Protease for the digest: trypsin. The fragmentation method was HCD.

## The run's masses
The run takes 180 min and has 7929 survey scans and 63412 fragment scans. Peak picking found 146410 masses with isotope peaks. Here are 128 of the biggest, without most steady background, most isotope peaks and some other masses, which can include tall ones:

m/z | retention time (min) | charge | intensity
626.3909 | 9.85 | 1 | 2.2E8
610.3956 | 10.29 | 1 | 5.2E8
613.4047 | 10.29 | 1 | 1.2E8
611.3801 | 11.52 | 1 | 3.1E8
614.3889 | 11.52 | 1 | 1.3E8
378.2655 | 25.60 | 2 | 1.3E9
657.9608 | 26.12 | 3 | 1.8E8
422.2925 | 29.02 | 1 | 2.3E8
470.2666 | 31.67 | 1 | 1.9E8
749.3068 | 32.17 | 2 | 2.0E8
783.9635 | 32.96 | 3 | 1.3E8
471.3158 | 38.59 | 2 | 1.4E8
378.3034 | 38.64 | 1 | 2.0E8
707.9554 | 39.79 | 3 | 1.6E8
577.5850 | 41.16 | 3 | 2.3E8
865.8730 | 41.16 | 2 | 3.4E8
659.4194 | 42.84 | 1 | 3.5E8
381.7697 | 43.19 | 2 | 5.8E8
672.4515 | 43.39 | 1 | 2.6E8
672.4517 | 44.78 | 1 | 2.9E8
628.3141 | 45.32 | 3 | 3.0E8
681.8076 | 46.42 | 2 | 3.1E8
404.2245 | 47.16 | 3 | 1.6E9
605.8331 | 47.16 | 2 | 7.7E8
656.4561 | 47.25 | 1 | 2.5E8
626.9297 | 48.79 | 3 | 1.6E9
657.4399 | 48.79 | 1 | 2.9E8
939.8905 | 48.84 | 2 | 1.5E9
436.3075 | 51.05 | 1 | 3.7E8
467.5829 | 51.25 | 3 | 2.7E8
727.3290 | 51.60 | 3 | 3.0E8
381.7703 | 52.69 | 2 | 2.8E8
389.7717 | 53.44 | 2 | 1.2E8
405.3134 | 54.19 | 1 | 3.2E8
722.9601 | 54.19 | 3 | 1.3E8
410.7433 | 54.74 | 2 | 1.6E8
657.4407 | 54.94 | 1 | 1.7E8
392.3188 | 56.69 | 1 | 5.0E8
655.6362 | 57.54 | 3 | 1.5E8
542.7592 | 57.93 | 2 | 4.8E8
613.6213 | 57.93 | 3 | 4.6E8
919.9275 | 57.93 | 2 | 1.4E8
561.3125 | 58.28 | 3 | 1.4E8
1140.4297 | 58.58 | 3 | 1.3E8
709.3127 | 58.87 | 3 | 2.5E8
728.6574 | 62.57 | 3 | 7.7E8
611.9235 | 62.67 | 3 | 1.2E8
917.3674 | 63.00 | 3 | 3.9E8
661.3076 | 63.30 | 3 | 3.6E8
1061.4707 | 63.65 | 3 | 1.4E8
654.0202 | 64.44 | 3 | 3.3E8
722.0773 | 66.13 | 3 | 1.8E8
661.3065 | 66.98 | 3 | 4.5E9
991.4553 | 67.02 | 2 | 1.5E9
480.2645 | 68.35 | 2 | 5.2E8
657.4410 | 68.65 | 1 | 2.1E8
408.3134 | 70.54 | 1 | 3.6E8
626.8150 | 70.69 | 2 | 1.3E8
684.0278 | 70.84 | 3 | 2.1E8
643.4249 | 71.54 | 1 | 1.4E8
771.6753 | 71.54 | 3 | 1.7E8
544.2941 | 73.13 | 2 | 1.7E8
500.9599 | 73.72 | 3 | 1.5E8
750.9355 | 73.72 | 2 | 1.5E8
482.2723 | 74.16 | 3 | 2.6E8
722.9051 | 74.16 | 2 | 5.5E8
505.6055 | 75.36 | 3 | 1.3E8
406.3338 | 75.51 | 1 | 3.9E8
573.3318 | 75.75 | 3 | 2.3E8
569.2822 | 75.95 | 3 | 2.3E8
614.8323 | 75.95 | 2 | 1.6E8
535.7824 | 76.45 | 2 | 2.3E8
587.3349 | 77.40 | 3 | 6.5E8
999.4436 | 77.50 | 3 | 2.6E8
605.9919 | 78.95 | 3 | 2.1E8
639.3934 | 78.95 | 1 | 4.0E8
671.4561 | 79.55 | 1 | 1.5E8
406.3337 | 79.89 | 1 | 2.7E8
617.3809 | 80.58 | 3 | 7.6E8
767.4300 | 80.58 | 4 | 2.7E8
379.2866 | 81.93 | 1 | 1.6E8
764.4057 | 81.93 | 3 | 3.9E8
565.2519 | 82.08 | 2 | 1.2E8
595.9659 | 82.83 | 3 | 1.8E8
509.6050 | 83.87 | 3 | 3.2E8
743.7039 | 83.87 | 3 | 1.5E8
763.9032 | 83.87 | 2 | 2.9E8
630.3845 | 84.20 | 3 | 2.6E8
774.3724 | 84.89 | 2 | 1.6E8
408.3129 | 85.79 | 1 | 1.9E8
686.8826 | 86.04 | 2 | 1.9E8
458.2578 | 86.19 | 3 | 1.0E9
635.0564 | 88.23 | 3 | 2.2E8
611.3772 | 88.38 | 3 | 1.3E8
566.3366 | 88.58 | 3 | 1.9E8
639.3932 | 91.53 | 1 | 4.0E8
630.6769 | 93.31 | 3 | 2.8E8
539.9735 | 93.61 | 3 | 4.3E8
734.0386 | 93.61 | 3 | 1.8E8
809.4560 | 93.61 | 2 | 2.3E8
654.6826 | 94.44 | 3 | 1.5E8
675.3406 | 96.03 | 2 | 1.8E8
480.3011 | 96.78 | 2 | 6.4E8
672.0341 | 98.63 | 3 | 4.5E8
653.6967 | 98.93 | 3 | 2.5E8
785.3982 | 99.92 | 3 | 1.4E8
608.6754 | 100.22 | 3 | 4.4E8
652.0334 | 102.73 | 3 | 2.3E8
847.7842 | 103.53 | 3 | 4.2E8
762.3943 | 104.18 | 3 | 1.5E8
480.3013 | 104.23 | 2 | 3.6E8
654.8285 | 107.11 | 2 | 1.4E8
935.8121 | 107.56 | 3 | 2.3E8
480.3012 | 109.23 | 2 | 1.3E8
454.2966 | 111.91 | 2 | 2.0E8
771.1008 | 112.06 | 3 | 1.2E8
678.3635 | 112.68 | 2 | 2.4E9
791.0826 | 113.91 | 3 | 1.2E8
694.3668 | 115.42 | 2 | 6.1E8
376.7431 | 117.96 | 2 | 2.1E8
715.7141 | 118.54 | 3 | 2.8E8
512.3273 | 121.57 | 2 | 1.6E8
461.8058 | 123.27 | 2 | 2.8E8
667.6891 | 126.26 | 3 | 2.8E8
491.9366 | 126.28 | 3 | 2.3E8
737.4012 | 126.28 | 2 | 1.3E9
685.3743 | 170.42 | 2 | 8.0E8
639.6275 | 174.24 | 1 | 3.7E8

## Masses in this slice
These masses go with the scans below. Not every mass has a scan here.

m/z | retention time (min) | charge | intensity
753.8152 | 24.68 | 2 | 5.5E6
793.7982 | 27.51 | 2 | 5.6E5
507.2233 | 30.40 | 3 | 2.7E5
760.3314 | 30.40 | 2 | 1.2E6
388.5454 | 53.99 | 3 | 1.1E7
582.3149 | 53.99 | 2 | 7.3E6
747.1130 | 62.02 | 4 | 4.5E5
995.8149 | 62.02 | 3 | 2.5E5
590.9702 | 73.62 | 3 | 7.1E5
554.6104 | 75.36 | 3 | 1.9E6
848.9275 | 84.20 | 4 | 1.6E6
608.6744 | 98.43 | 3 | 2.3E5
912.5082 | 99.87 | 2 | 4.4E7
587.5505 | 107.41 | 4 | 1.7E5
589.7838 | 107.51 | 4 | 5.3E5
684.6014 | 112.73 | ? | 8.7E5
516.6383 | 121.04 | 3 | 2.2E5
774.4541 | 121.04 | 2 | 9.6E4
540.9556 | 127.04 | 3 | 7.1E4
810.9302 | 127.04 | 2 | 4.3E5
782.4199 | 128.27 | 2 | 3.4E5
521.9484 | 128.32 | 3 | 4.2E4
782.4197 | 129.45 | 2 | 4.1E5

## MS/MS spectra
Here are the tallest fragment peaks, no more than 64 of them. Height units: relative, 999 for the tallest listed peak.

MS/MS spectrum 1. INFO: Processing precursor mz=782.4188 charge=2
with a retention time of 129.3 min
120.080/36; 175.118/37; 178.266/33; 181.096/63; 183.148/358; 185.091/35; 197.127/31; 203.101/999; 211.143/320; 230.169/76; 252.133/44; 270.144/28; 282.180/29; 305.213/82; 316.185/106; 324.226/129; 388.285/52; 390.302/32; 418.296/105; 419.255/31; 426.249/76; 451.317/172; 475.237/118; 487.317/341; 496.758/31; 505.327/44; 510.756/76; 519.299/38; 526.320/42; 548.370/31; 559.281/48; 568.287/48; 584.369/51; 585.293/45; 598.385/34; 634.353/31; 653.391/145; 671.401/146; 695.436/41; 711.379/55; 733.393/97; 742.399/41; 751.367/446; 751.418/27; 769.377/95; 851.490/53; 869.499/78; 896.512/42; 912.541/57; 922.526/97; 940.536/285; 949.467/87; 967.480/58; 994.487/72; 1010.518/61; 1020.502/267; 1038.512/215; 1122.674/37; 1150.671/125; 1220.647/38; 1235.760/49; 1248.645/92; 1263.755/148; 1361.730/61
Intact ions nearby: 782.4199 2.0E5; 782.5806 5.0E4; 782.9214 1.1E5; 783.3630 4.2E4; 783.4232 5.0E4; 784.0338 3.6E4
Explained peaks: 203.101 y2, 316.185 y3, 526.320 y5, 418.296 b1, 585.293 b2, 769.377 b4, 967.480 b6, 1038.512 b7, 1248.645 b9, 1361.730 b10, 185.091 y2-H2O, 487.317 b2-H3PO4, 584.369 b3-H3PO4, 671.401 b4-H3PO4, 751.367 b4-H2O, 869.499 b6-H3PO4, 949.467 b6-H2O, 940.536 b7-H3PO4, 1020.502 b7-H2O, 1150.671 b9-H3PO4, 1263.755 b10-H3PO4, 390.302 a1, 1010.518 a7, 1220.647 a9, 183.148 internal-PI-CO, 211.143 internal-PI, 252.133 internal-PTA-H2O, 270.144 internal-PTA, 282.180 internal-API, 324.226 internal-PIL, 305.213 intact tag
Leading candidate: (tmtpro)-LS(ph)PSPTAPILPS
Reliability: high, 98%

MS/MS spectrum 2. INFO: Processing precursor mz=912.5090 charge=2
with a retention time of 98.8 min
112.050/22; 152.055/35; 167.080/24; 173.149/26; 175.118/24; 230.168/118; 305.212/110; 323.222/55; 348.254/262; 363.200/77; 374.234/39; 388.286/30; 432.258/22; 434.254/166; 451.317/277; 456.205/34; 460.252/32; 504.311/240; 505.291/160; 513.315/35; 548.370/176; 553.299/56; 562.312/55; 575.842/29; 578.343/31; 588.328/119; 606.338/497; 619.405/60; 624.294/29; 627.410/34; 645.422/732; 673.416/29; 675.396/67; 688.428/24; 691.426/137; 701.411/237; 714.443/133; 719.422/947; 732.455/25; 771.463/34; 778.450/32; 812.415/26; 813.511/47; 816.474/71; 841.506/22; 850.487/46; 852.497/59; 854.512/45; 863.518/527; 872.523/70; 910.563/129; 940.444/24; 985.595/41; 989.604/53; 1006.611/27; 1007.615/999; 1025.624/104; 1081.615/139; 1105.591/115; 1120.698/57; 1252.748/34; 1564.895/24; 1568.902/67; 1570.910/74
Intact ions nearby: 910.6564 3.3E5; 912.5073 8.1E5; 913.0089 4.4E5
Explained peaks: 451.317 y1, 548.370 y2, 645.422 y3, 812.415 y4, 1105.591 y7, 553.299 y7 2+, 434.254 b1, 505.291 b2, 606.338 b3, 719.422 b4, 816.474 b5, 627.410 y3-H2O, 714.443 y4-H3PO4, 813.511 y5-H3PO4, 910.563 y6-H3PO4, 1007.615 y7-H3PO4, 504.311 y7-H3PO4 2+, 1120.698 y8-H3PO4, 588.328 b3-H2O, 701.411 b4-H2O, 1081.615 b8-H3PO4, 578.343 a3, 691.426 a4, 863.518 p-H3PO4 2+, 305.212 intact tag
Leading candidate: (tmtpro)-EATLPPVS(ph)PPK(tmtpro)
Reliability: high, 99%

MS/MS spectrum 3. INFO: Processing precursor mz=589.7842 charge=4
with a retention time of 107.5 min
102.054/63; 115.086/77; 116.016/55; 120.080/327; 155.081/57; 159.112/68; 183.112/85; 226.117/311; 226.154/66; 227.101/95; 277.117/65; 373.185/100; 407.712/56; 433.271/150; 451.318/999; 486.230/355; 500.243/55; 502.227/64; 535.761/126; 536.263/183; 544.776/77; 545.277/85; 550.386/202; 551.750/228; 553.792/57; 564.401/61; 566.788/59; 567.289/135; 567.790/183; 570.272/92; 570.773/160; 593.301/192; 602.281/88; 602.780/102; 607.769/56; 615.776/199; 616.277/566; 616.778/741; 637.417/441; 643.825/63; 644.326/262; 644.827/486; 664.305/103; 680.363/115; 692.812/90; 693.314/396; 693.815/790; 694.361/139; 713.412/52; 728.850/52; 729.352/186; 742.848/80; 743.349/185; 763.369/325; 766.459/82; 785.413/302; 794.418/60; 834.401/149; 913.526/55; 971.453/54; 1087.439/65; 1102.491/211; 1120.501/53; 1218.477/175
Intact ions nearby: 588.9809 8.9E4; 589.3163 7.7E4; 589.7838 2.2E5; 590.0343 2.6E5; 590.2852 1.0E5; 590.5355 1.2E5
Explained peaks: 451.318 y1, 550.386 y2, 637.417 y3, 766.459 y4, 913.526 y5, 433.271 b2, 593.301 b3, 1087.439 b7, 1218.477 b8, 763.369 b5-H3PO4, 1120.501 b8-H3PO4, 373.185 internal-PQF, 502.227 internal-PQFE, 102.054 immonium E, 120.080 immonium F
Leading candidate: (tmtpro)-GAC(cam)ST(ph)PEMPQFESVK(tmtpro)
Reliability: low, 50%
Alternative assignments: (tmtpro)-GAC(cam)S(ph)TPEMPQFESVK(tmtpro) - low, 45%
Too few site-determining ions to place the modification firmly.

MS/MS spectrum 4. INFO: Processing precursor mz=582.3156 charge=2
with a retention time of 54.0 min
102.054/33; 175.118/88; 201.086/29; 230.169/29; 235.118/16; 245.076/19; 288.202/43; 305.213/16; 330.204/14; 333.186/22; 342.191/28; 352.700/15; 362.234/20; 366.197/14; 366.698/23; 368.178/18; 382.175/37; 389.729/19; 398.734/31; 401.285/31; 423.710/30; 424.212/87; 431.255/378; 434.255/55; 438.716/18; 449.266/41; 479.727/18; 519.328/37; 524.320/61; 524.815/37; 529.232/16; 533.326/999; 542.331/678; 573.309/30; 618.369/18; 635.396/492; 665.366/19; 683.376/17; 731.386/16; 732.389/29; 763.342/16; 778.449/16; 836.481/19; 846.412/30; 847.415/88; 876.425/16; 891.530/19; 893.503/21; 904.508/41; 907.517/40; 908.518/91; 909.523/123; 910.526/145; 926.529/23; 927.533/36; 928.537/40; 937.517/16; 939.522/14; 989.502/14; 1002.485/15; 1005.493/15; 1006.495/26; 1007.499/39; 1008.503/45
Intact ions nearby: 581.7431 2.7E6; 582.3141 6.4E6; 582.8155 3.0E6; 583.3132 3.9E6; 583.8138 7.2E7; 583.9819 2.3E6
Explained peaks: 175.118 y1, 288.202 y2, 401.285 y3, 635.396 y5, 362.234 b1, 529.232 b2, 763.342 b4, 382.175 b4 2+, 876.425 b5, 438.716 b5 2+, 989.502 b6, 618.369 y5-NH3, 431.255 b2-H3PO4, 665.366 b4-H3PO4, 333.186 b4-H3PO4 2+, 778.449 b5-H3PO4, 389.729 b5-H3PO4 2+, 891.530 b6-H3PO4, 533.326 p-H3PO4 2+, 573.309 p-H2O 2+, 235.118 internal-PH, 305.213 intact tag
Leading candidate: (tmtpro)-GS(ph)PHLLR
Reliability: high, 98%

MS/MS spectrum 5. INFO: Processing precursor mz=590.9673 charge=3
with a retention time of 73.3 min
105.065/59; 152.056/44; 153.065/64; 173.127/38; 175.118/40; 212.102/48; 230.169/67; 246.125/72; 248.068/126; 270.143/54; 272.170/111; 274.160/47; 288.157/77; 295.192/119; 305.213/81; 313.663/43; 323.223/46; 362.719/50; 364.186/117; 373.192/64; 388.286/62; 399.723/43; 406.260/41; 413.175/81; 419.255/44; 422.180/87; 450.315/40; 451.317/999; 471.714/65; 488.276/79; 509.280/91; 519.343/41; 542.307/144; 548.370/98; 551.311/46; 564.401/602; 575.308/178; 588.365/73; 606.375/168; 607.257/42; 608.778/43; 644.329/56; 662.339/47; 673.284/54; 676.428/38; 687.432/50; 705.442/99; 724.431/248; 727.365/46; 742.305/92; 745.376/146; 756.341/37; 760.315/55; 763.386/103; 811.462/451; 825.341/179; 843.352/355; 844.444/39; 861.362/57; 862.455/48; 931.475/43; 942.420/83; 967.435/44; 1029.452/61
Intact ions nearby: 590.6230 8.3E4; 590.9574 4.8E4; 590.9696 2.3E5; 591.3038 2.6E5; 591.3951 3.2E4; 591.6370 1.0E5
Explained peaks: 451.317 y1, 564.401 y2, 724.431 y3, 362.719 y3 2+, 811.462 y4, 419.255 b1, 673.284 b3, 760.315 b4, 861.362 b5, 488.276 b2-H3PO4, 575.308 b3-H3PO4, 662.339 b4-H3PO4, 742.305 b4-H2O, 763.386 b5-H3PO4, 843.352 b5-H2O, 862.455 b6-H3PO4, 942.420 b6-H2O, 1029.452 b7-H2O, 248.068 internal-SC(cam), 305.213 intact tag
Leading candidate: (tmtpro)-NS(ph)SSTVSC(cam)LK(tmtpro)
Reliability: fairly high, 90%
Alternative assignments: (tmtpro)-NSS(ph)STVSC(cam)LK(tmtpro) - very low, 5%
Too few site-determining ions to place the modification firmly.

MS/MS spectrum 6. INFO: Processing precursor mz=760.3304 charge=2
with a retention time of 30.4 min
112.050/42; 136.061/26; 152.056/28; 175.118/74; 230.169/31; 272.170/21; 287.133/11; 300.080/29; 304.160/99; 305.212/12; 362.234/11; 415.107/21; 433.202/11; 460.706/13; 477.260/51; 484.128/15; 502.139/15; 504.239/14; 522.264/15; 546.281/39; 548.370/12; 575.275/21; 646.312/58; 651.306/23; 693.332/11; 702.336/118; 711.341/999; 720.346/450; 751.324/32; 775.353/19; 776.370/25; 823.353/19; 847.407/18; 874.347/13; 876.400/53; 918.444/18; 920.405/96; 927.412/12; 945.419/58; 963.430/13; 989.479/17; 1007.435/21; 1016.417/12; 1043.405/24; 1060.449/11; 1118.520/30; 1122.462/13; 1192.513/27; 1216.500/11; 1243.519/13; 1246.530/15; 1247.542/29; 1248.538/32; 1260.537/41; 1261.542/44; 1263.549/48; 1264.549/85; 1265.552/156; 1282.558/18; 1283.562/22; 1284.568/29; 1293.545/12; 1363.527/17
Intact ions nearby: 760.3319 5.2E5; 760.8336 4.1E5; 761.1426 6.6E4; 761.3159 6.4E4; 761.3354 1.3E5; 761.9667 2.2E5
Explained peaks: 175.118 y1, 304.160 y2, 433.202 y3, 504.239 y4, 575.275 y5, 646.312 y6, 775.353 y7, 876.400 y8, 1043.405 y9, 362.234 b1, 477.260 b2, 874.347 b5, 1016.417 b7, 1216.500 b9, 287.133 y2-NH3, 945.419 y9-H3PO4, 1060.449 y10-H3PO4, 546.281 b3-H3PO4, 776.370 b5-H3PO4, 847.407 b6-H3PO4, 918.444 b7-H3PO4, 989.479 b8-H3PO4, 1118.520 b9-H3PO4, 711.341 p-H3PO4 2+, 751.324 p-H2O 2+, 305.212 intact tag
Leading candidate: (tmtpro)-GDS(ph)TEAAAEER
Reliability: high, 99%

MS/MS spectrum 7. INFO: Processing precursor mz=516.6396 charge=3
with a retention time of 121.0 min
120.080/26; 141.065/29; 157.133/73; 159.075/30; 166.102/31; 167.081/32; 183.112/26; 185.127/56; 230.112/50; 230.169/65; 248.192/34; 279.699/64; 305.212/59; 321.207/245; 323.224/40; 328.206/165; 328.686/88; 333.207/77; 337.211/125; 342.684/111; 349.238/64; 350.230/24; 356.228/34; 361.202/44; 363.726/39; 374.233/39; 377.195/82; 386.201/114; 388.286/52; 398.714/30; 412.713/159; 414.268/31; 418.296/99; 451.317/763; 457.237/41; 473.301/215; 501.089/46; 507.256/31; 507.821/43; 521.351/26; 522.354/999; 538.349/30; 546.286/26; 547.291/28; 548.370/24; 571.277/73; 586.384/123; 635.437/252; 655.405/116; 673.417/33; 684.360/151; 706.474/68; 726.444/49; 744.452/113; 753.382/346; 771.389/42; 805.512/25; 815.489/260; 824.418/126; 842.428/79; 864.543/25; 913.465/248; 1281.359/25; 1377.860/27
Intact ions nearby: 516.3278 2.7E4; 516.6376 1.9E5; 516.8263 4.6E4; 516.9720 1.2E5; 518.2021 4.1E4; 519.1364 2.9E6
Explained peaks: 451.317 y1, 522.354 y2, 635.437 y3, 706.474 y4, 864.543 y6, 571.277 b2, 684.360 b3, 771.389 b4, 842.428 b5, 913.465 b6, 473.301 b2-H3PO4, 586.384 b3-H3PO4, 673.417 b4-H3PO4, 753.382 b4-H2O, 744.452 b5-H3PO4, 824.418 b5-H2O, 815.489 b6-H3PO4, 141.065 internal-SA-H2O, 157.133 internal-AL-CO, 159.075 internal-SA, 185.127 internal-AL, 230.112 internal-SAA, 305.212 intact tag
Leading candidate: (tmtpro)-S(ph)VLSAALAK(tmtpro)
Reliability: high, 99%

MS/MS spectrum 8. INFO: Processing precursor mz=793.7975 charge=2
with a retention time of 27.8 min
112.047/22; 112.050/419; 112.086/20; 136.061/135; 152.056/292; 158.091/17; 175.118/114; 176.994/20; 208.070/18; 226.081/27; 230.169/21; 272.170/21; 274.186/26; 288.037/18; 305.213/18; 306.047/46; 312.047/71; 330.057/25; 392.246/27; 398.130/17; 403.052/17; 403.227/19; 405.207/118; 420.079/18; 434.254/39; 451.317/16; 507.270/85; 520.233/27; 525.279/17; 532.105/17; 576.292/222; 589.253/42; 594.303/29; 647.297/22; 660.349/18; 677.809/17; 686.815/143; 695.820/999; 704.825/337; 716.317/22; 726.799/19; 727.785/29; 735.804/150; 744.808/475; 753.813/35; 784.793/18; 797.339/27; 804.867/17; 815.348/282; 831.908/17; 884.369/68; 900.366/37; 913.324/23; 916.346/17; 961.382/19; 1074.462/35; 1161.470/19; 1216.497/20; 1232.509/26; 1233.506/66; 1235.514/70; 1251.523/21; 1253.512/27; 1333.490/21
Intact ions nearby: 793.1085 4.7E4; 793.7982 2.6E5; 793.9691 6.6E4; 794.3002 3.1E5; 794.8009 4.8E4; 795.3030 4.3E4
Explained peaks: 175.118 y1, 405.207 y3, 520.233 y4, 913.324 y7, 392.246 b1, 507.270 b2, 900.366 b5, 158.091 y1-NH3, 589.253 y5-H3PO4, 815.348 y7-H3PO4, 576.292 b3-H3PO4, 744.808 p-H3PO4 2+, 784.793 p-H2O 2+, 112.086 immonium R-NH3, 305.213 intact tag
Leading candidate: (tmtpro)-SDS(ph)PES(ph)DTER
Reliability: high, 99%

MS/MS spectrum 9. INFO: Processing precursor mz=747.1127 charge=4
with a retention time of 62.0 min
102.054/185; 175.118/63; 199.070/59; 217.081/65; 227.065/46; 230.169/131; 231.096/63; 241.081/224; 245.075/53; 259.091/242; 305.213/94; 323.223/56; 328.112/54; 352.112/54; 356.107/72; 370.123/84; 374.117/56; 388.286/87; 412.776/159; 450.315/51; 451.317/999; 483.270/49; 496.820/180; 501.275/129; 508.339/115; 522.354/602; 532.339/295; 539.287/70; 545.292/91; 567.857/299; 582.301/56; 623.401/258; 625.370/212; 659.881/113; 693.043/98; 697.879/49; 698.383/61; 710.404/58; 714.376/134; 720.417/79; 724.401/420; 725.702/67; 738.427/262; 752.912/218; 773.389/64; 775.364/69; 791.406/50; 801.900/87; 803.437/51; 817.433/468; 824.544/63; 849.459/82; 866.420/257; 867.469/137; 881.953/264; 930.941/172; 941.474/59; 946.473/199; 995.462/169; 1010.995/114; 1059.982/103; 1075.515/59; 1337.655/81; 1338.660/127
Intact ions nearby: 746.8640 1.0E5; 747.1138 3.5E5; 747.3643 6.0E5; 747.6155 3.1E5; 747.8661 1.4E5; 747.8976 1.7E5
Explained peaks: 451.317 y1, 522.354 y2, 623.401 y3, 738.427 y4, 867.469 y5, 824.544 b2, 412.776 b2 2+, 496.820 b4 2+, 532.339 b5 2+, 567.857 b6 2+, 625.370 b7 2+, 773.389 b9 2+, 801.900 b10 2+, 866.420 b11 2+, 930.941 b12 2+, 995.462 b13 2+, 1059.982 b14 2+, 720.417 y4-H2O, 849.459 y5-H2O, 659.881 b8-H3PO4 2+, 724.401 b9-H3PO4 2+, 752.912 b10-H3PO4 2+, 817.433 b11-H3PO4 2+, 881.953 b12-H3PO4 2+, 946.473 b13-H3PO4 2+, 1010.995 b14-H3PO4 2+, 1075.515 b15-H3PO4 2+, 199.070 internal-DT-H2O, 217.081 internal-DT, 227.065 internal-ED-H2O, 231.096 internal-EE-CO, 241.081 internal-EE-H2O, 245.075 internal-ED, 259.091 internal-EE, 356.107 internal-EED-H2O, 374.117 internal-EED, 102.054 immonium E, 305.213 intact tag
Leading candidate: (tmtpro)-SK(tmtpro)PAAADS(ph)EGEEEEEDTAK(tmtpro)
Reliability: high, 99%

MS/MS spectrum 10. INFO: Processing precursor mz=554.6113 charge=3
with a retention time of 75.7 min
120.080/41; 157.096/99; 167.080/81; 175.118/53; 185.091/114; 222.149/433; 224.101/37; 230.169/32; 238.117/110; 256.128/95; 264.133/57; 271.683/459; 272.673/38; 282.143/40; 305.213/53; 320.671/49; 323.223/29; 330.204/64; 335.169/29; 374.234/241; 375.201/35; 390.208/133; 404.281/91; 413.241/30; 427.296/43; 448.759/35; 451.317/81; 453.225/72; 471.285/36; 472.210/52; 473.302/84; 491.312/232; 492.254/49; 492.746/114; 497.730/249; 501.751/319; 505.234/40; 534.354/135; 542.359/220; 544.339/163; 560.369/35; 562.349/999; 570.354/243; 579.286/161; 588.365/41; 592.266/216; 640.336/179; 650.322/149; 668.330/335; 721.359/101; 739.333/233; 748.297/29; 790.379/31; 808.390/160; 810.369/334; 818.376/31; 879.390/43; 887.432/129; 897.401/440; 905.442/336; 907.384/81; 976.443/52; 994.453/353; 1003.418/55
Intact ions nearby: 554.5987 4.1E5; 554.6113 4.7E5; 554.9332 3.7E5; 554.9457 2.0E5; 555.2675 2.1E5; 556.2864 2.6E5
Explained peaks: 175.118 y1, 748.297 y6, 1003.418 y9, 404.281 b1, 491.312 b2, 562.349 b3, 492.254 y4-H3PO4, 579.286 y5-H3PO4, 650.322 y6-H3PO4, 721.359 y7-H3PO4, 808.390 y8-H3PO4, 905.442 y9-H3PO4, 453.225 y9-H3PO4 2+, 501.751 y10-H3PO4 2+, 473.302 b2-H2O, 544.339 b3-H2O, 534.354 a3, 238.117 internal-SAP-H2O, 256.128 internal-SAP, 264.133 internal-PPS-H2O, 282.143 internal-PPS, 120.080 immonium F, 305.213 intact tag
Leading candidate: (tmtpro)-VSAPPSAASTFS(ph)R
Reliability: low, 60%
Alternative assignments: (tmtpro)-VSAPPSAAST(ph)FSR - very low, 30%
Too few site-determining ions to place the modification firmly.

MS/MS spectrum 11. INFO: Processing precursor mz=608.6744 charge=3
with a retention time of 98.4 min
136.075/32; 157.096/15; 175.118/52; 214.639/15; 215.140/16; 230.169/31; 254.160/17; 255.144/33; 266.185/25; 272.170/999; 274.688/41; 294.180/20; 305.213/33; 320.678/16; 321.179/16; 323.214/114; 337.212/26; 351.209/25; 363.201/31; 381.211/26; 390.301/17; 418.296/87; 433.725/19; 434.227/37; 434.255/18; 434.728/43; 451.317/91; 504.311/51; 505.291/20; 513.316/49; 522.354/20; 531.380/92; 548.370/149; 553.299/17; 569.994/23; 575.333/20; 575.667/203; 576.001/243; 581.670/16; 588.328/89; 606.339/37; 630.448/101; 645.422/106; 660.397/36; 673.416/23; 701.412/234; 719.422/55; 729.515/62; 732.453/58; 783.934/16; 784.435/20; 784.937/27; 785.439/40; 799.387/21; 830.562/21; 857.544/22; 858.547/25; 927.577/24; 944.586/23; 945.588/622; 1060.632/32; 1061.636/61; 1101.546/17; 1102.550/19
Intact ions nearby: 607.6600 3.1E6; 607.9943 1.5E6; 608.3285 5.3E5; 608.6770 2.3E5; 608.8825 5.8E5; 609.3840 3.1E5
Same neutral mass as scan 2, at another charge and at about the same time. Recurring here: that scan's b1, b2, b3, b4, y1, y2, y3 and y7 2+.
Explained peaks: 451.317 y1, 548.370 y2, 274.688 y2 2+, 645.422 y3, 323.214 y3 2+, 553.299 y7 2+, 434.255 b1, 505.291 b2, 606.339 b3, 719.422 b4, 504.311 y7-H3PO4 2+, 588.328 b3-H2O, 701.412 b4-H2O, 294.180 internal-PPV, 305.213 intact tag
Leading candidate: (tmtpro)-EATLPPVS(ph)PPK(tmtpro)
Reliability: medium, 80%
Alternative assignments: (tmtpro)-EAT(ph)LPPVSPPK(tmtpro) - very low, 20%
Too few site-determining ions to place the modification firmly.

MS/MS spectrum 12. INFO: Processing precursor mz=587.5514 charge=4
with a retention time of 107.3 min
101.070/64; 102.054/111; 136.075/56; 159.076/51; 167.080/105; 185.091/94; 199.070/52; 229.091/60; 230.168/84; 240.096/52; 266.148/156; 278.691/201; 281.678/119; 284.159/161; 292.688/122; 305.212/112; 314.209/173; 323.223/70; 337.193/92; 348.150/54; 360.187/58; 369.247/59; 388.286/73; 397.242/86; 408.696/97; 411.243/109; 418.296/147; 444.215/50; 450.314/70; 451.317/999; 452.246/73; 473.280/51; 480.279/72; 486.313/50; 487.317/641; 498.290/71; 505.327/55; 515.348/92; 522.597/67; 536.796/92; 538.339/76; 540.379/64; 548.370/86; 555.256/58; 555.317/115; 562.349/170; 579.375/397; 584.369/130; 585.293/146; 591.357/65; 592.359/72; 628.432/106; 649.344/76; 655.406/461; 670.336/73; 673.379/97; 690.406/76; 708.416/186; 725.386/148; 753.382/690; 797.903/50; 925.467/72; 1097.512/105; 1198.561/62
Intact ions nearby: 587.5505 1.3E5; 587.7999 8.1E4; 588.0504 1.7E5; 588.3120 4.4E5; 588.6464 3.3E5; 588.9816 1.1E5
Explained peaks: 451.317 y1, 579.375 y2, 708.416 y3, 925.467 y5, 1097.512 y7, 1198.561 y8, 797.903 y12 2+, 418.296 b1, 585.293 b2, 753.382 b4, 562.349 y2-NH3, 281.678 y2-NH3 2+, 690.406 y3-H2O, 487.317 b2-H3PO4, 584.369 b3-H3PO4, 655.406 b4-H3PO4, 725.386 a4, 159.076 internal-TG, 167.080 internal-PS-H2O, 185.091 internal-PS, 266.148 internal-PAP, 284.159 internal-PSV, 397.242 internal-PSVL, 452.246 internal-PAPSV, 498.290 internal-PSVLT, 101.070 immonium Q, 102.054 immonium E, 305.212 intact tag
Leading candidate: (tmtpro)-LS(ph)PAPSVLTGDGC(cam)EQK(tmtpro)
Reliability: high, 99%

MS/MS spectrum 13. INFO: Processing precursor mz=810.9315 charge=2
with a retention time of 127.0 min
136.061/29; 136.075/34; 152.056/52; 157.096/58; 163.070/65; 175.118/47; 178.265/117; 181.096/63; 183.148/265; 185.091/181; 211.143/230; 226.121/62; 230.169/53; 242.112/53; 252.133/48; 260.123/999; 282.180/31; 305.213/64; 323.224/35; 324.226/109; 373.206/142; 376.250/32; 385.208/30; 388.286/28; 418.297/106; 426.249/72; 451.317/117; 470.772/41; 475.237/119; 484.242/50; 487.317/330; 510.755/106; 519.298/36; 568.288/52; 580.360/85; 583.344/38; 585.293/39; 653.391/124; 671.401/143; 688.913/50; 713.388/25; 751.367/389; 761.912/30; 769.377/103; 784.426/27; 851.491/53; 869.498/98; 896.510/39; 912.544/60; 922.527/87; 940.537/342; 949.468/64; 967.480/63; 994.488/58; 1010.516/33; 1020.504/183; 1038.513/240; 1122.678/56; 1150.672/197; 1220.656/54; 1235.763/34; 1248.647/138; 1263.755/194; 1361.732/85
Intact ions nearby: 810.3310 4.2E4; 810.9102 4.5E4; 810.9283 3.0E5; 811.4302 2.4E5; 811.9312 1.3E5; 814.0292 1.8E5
Against scan 1, this peptide measures about 57.03 Da heavier. Shared peaks include that scan's b1, b2, b4, b6, b7, b9 and b10. Moved by the same mass: scan 1's y2 to 260.123 (y3 here), y3 to 373.206 (y4 here), y5 to 583.344 (y6 here).
Explained peaks: 163.070 y2, 260.123 y3, 373.206 y4, 583.344 y6, 418.297 b1, 585.293 b2, 769.377 b4, 967.480 b6, 1038.513 b7, 1248.647 b9, 1361.732 b10, 242.112 y3-H2O, 487.317 b2-H3PO4, 671.401 b4-H3PO4, 751.367 b4-H2O, 869.498 b6-H3PO4, 949.468 b6-H2O, 940.537 b7-H3PO4, 1020.504 b7-H2O, 1150.672 b9-H3PO4, 1263.755 b10-H3PO4, 1010.516 a7, 1220.656 a9, 157.096 internal-PS-CO, 183.148 internal-PI-CO, 185.091 internal-PS, 211.143 internal-PI, 282.180 internal-API, 324.226 internal-PIL, 305.213 intact tag
Leading candidate: (tmtpro)-LS(ph)PSPTAPILPSG
Reliability: high, 99%

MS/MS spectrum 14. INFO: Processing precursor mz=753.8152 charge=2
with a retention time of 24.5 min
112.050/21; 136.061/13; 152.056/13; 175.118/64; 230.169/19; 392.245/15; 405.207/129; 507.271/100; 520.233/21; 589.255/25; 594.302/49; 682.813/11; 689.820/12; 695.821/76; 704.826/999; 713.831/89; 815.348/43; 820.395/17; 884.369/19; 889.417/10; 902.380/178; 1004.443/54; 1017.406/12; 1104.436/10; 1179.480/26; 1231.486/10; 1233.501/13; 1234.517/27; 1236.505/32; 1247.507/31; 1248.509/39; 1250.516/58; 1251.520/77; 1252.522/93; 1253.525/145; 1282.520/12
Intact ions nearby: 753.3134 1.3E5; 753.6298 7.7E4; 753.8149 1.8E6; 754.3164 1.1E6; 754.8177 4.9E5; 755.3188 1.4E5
Compared with scan 8, the neutral mass is about 79.96 Da lighter. Recurring here: scan 8's b1, b2, y1, y3 and y4. Shifted by that mass: scan 8's b5 to 820.395.
Explained peaks: 175.118 y1, 405.207 y3, 520.233 y4, 392.245 b1, 507.271 b2, 594.302 b3, 820.395 b5, 589.255 y5-H3PO4, 815.348 y7-H3PO4, 902.380 y8-H3PO4, 1017.406 y9-H3PO4, 889.417 b6-H3PO4, 1004.443 b7-H3PO4, 704.826 p-H3PO4 2+
Leading candidate: (tmtpro)-SDSPES(ph)DTER
Reliability: high, 99%

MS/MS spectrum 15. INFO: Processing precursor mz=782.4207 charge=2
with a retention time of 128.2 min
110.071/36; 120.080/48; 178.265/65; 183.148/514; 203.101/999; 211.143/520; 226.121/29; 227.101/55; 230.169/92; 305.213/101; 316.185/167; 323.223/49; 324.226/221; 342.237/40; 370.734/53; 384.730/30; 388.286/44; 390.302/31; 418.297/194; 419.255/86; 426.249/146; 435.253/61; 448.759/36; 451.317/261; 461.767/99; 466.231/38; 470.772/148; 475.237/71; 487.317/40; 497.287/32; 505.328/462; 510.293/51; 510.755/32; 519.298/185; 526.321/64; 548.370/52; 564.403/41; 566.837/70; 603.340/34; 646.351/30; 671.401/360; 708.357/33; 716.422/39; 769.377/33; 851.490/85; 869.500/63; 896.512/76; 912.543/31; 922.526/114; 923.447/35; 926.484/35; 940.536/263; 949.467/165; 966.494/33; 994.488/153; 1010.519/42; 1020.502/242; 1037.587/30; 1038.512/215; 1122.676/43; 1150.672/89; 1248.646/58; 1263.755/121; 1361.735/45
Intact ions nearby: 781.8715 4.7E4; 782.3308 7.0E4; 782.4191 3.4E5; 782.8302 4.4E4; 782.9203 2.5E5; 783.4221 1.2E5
The same precursor as scan 1. A modification may sit on another residue here, which would move the fragments between the two sites. The peaks in common include that scan's b1, b4, b7, b9, b10, y2, y3 and y5.
Explained peaks: 203.101 y2, 316.185 y3, 526.321 y5, 418.297 b1, 505.328 b2, 769.377 b4, 1038.512 b7, 1248.646 b9, 1361.735 b10, 487.317 b2-H2O, 671.401 b4-H3PO4, 869.500 b6-H3PO4, 949.467 b6-H2O, 940.536 b7-H3PO4, 1020.502 b7-H2O, 1037.587 b8-H3PO4, 1150.672 b9-H3PO4, 1263.755 b10-H3PO4, 390.302 a1, 1010.519 a7, 183.148 internal-PI-CO, 211.143 internal-PI, 324.226 internal-PIL, 305.213 intact tag
Leading candidate: (tmtpro)-LSPS(ph)PTAPILPS
Reliability: high, 99%

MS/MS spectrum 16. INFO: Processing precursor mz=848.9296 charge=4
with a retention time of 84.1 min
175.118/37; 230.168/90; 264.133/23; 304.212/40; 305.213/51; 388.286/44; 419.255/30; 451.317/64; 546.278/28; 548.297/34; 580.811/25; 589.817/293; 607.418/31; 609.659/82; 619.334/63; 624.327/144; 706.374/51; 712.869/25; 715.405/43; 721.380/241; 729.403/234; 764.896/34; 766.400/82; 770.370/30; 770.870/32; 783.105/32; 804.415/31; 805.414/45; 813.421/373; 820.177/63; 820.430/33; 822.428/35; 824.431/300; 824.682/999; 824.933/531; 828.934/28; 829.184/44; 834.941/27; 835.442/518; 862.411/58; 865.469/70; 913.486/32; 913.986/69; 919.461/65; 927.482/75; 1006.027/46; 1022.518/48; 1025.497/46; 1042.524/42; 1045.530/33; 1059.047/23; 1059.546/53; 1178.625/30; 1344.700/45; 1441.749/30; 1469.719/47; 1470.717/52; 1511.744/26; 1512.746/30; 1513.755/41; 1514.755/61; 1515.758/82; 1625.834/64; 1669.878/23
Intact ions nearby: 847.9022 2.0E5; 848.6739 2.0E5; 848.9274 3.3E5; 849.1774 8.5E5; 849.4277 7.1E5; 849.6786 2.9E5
Explained peaks: 175.118 y1, 607.418 y2, 304.212 y2 2+, 1178.625 y7, 589.817 y7 2+, 770.370 y10 2+, 862.411 y12 2+, 419.255 b1, 548.297 b2, 619.334 b3, 766.400 b4, 865.469 b5, 1025.497 b6, 729.403 b7 2+, 1669.878 b9, 835.442 b9 2+, 927.482 b11 2+, 580.811 y7-H2O 2+, 624.327 y8-H3PO4 2+, 1344.700 y9-H3PO4, 1441.749 y10-H3PO4, 721.380 y10-H3PO4 2+, 764.896 y11-H3PO4 2+, 1625.834 y12-H3PO4, 813.421 y12-H3PO4 2+, 919.461 y14-H3PO4 2+, 1059.047 b14-H3PO4 2+, 824.431 p-H3PO4 4+, 805.414 internal-C(cam)K(tmtpro)PD, 820.430 internal-EEEK(tmtpro), 305.213 intact tag, 770.870 y10 2+ 13C, 824.682 p-H3PO4 4+ 13C, 824.933 p-H3PO4 4+ 13C2, 1059.546 b14-H3PO4 2+ 13C
Leading candidate: (tmtpro)-NEAFVC(cam)K(tmtpro)PDPSPPS(ph)PSEEEK(tmtpro)R
Reliability: high, 99%

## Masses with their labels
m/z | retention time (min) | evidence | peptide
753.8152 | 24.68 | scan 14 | (tmtpro)-SDSPES(ph)DTER
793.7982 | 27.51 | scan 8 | (tmtpro)-SDS(ph)PES(ph)DTER
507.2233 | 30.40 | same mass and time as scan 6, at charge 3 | (tmtpro)-GDS(ph)TEAAAEER
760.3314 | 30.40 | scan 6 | (tmtpro)-GDS(ph)TEAAAEER
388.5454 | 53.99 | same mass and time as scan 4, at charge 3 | (tmtpro)-GS(ph)PHLLR
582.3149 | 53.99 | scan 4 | (tmtpro)-GS(ph)PHLLR
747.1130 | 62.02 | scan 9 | (tmtpro)-SK(tmtpro)PAAADS(ph)EGEEEEEDTAK(tmtpro)
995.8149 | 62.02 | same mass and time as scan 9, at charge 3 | (tmtpro)-SK(tmtpro)PAAADS(ph)EGEEEEEDTAK(tmtpro)
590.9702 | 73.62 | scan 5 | (tmtpro)-NS(ph)SSTVSC(cam)LK(tmtpro) (site uncertain)
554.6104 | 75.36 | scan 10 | (tmtpro)-VSAPPSAASTFS(ph)R (site uncertain)
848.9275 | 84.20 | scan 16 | (tmtpro)-NEAFVC(cam)K(tmtpro)PDPSPPS(ph)PSEEEK(tmtpro)R
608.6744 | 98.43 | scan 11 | (tmtpro)-EATLPPVS(ph)PPK(tmtpro) (site uncertain)
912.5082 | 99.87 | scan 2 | (tmtpro)-EATLPPVS(ph)PPK(tmtpro)
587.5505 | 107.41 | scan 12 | (tmtpro)-LS(ph)PAPSVLTGDGC(cam)EQK(tmtpro)
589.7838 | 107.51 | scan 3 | (tmtpro)-GAC(cam)ST(ph)PEMPQFESVK(tmtpro) (site uncertain)
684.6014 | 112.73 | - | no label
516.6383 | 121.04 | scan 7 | (tmtpro)-S(ph)VLSAALAK(tmtpro)
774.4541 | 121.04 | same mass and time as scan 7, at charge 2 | (tmtpro)-S(ph)VLSAALAK(tmtpro)
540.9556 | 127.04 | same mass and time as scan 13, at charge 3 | (tmtpro)-LS(ph)PSPTAPILPSG
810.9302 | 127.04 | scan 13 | (tmtpro)-LS(ph)PSPTAPILPSG
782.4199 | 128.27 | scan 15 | (tmtpro)-LSPS(ph)PTAPILPS
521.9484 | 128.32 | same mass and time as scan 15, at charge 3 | (tmtpro)-LSPS(ph)PTAPILPS
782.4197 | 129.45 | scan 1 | (tmtpro)-LS(ph)PSPTAPILPS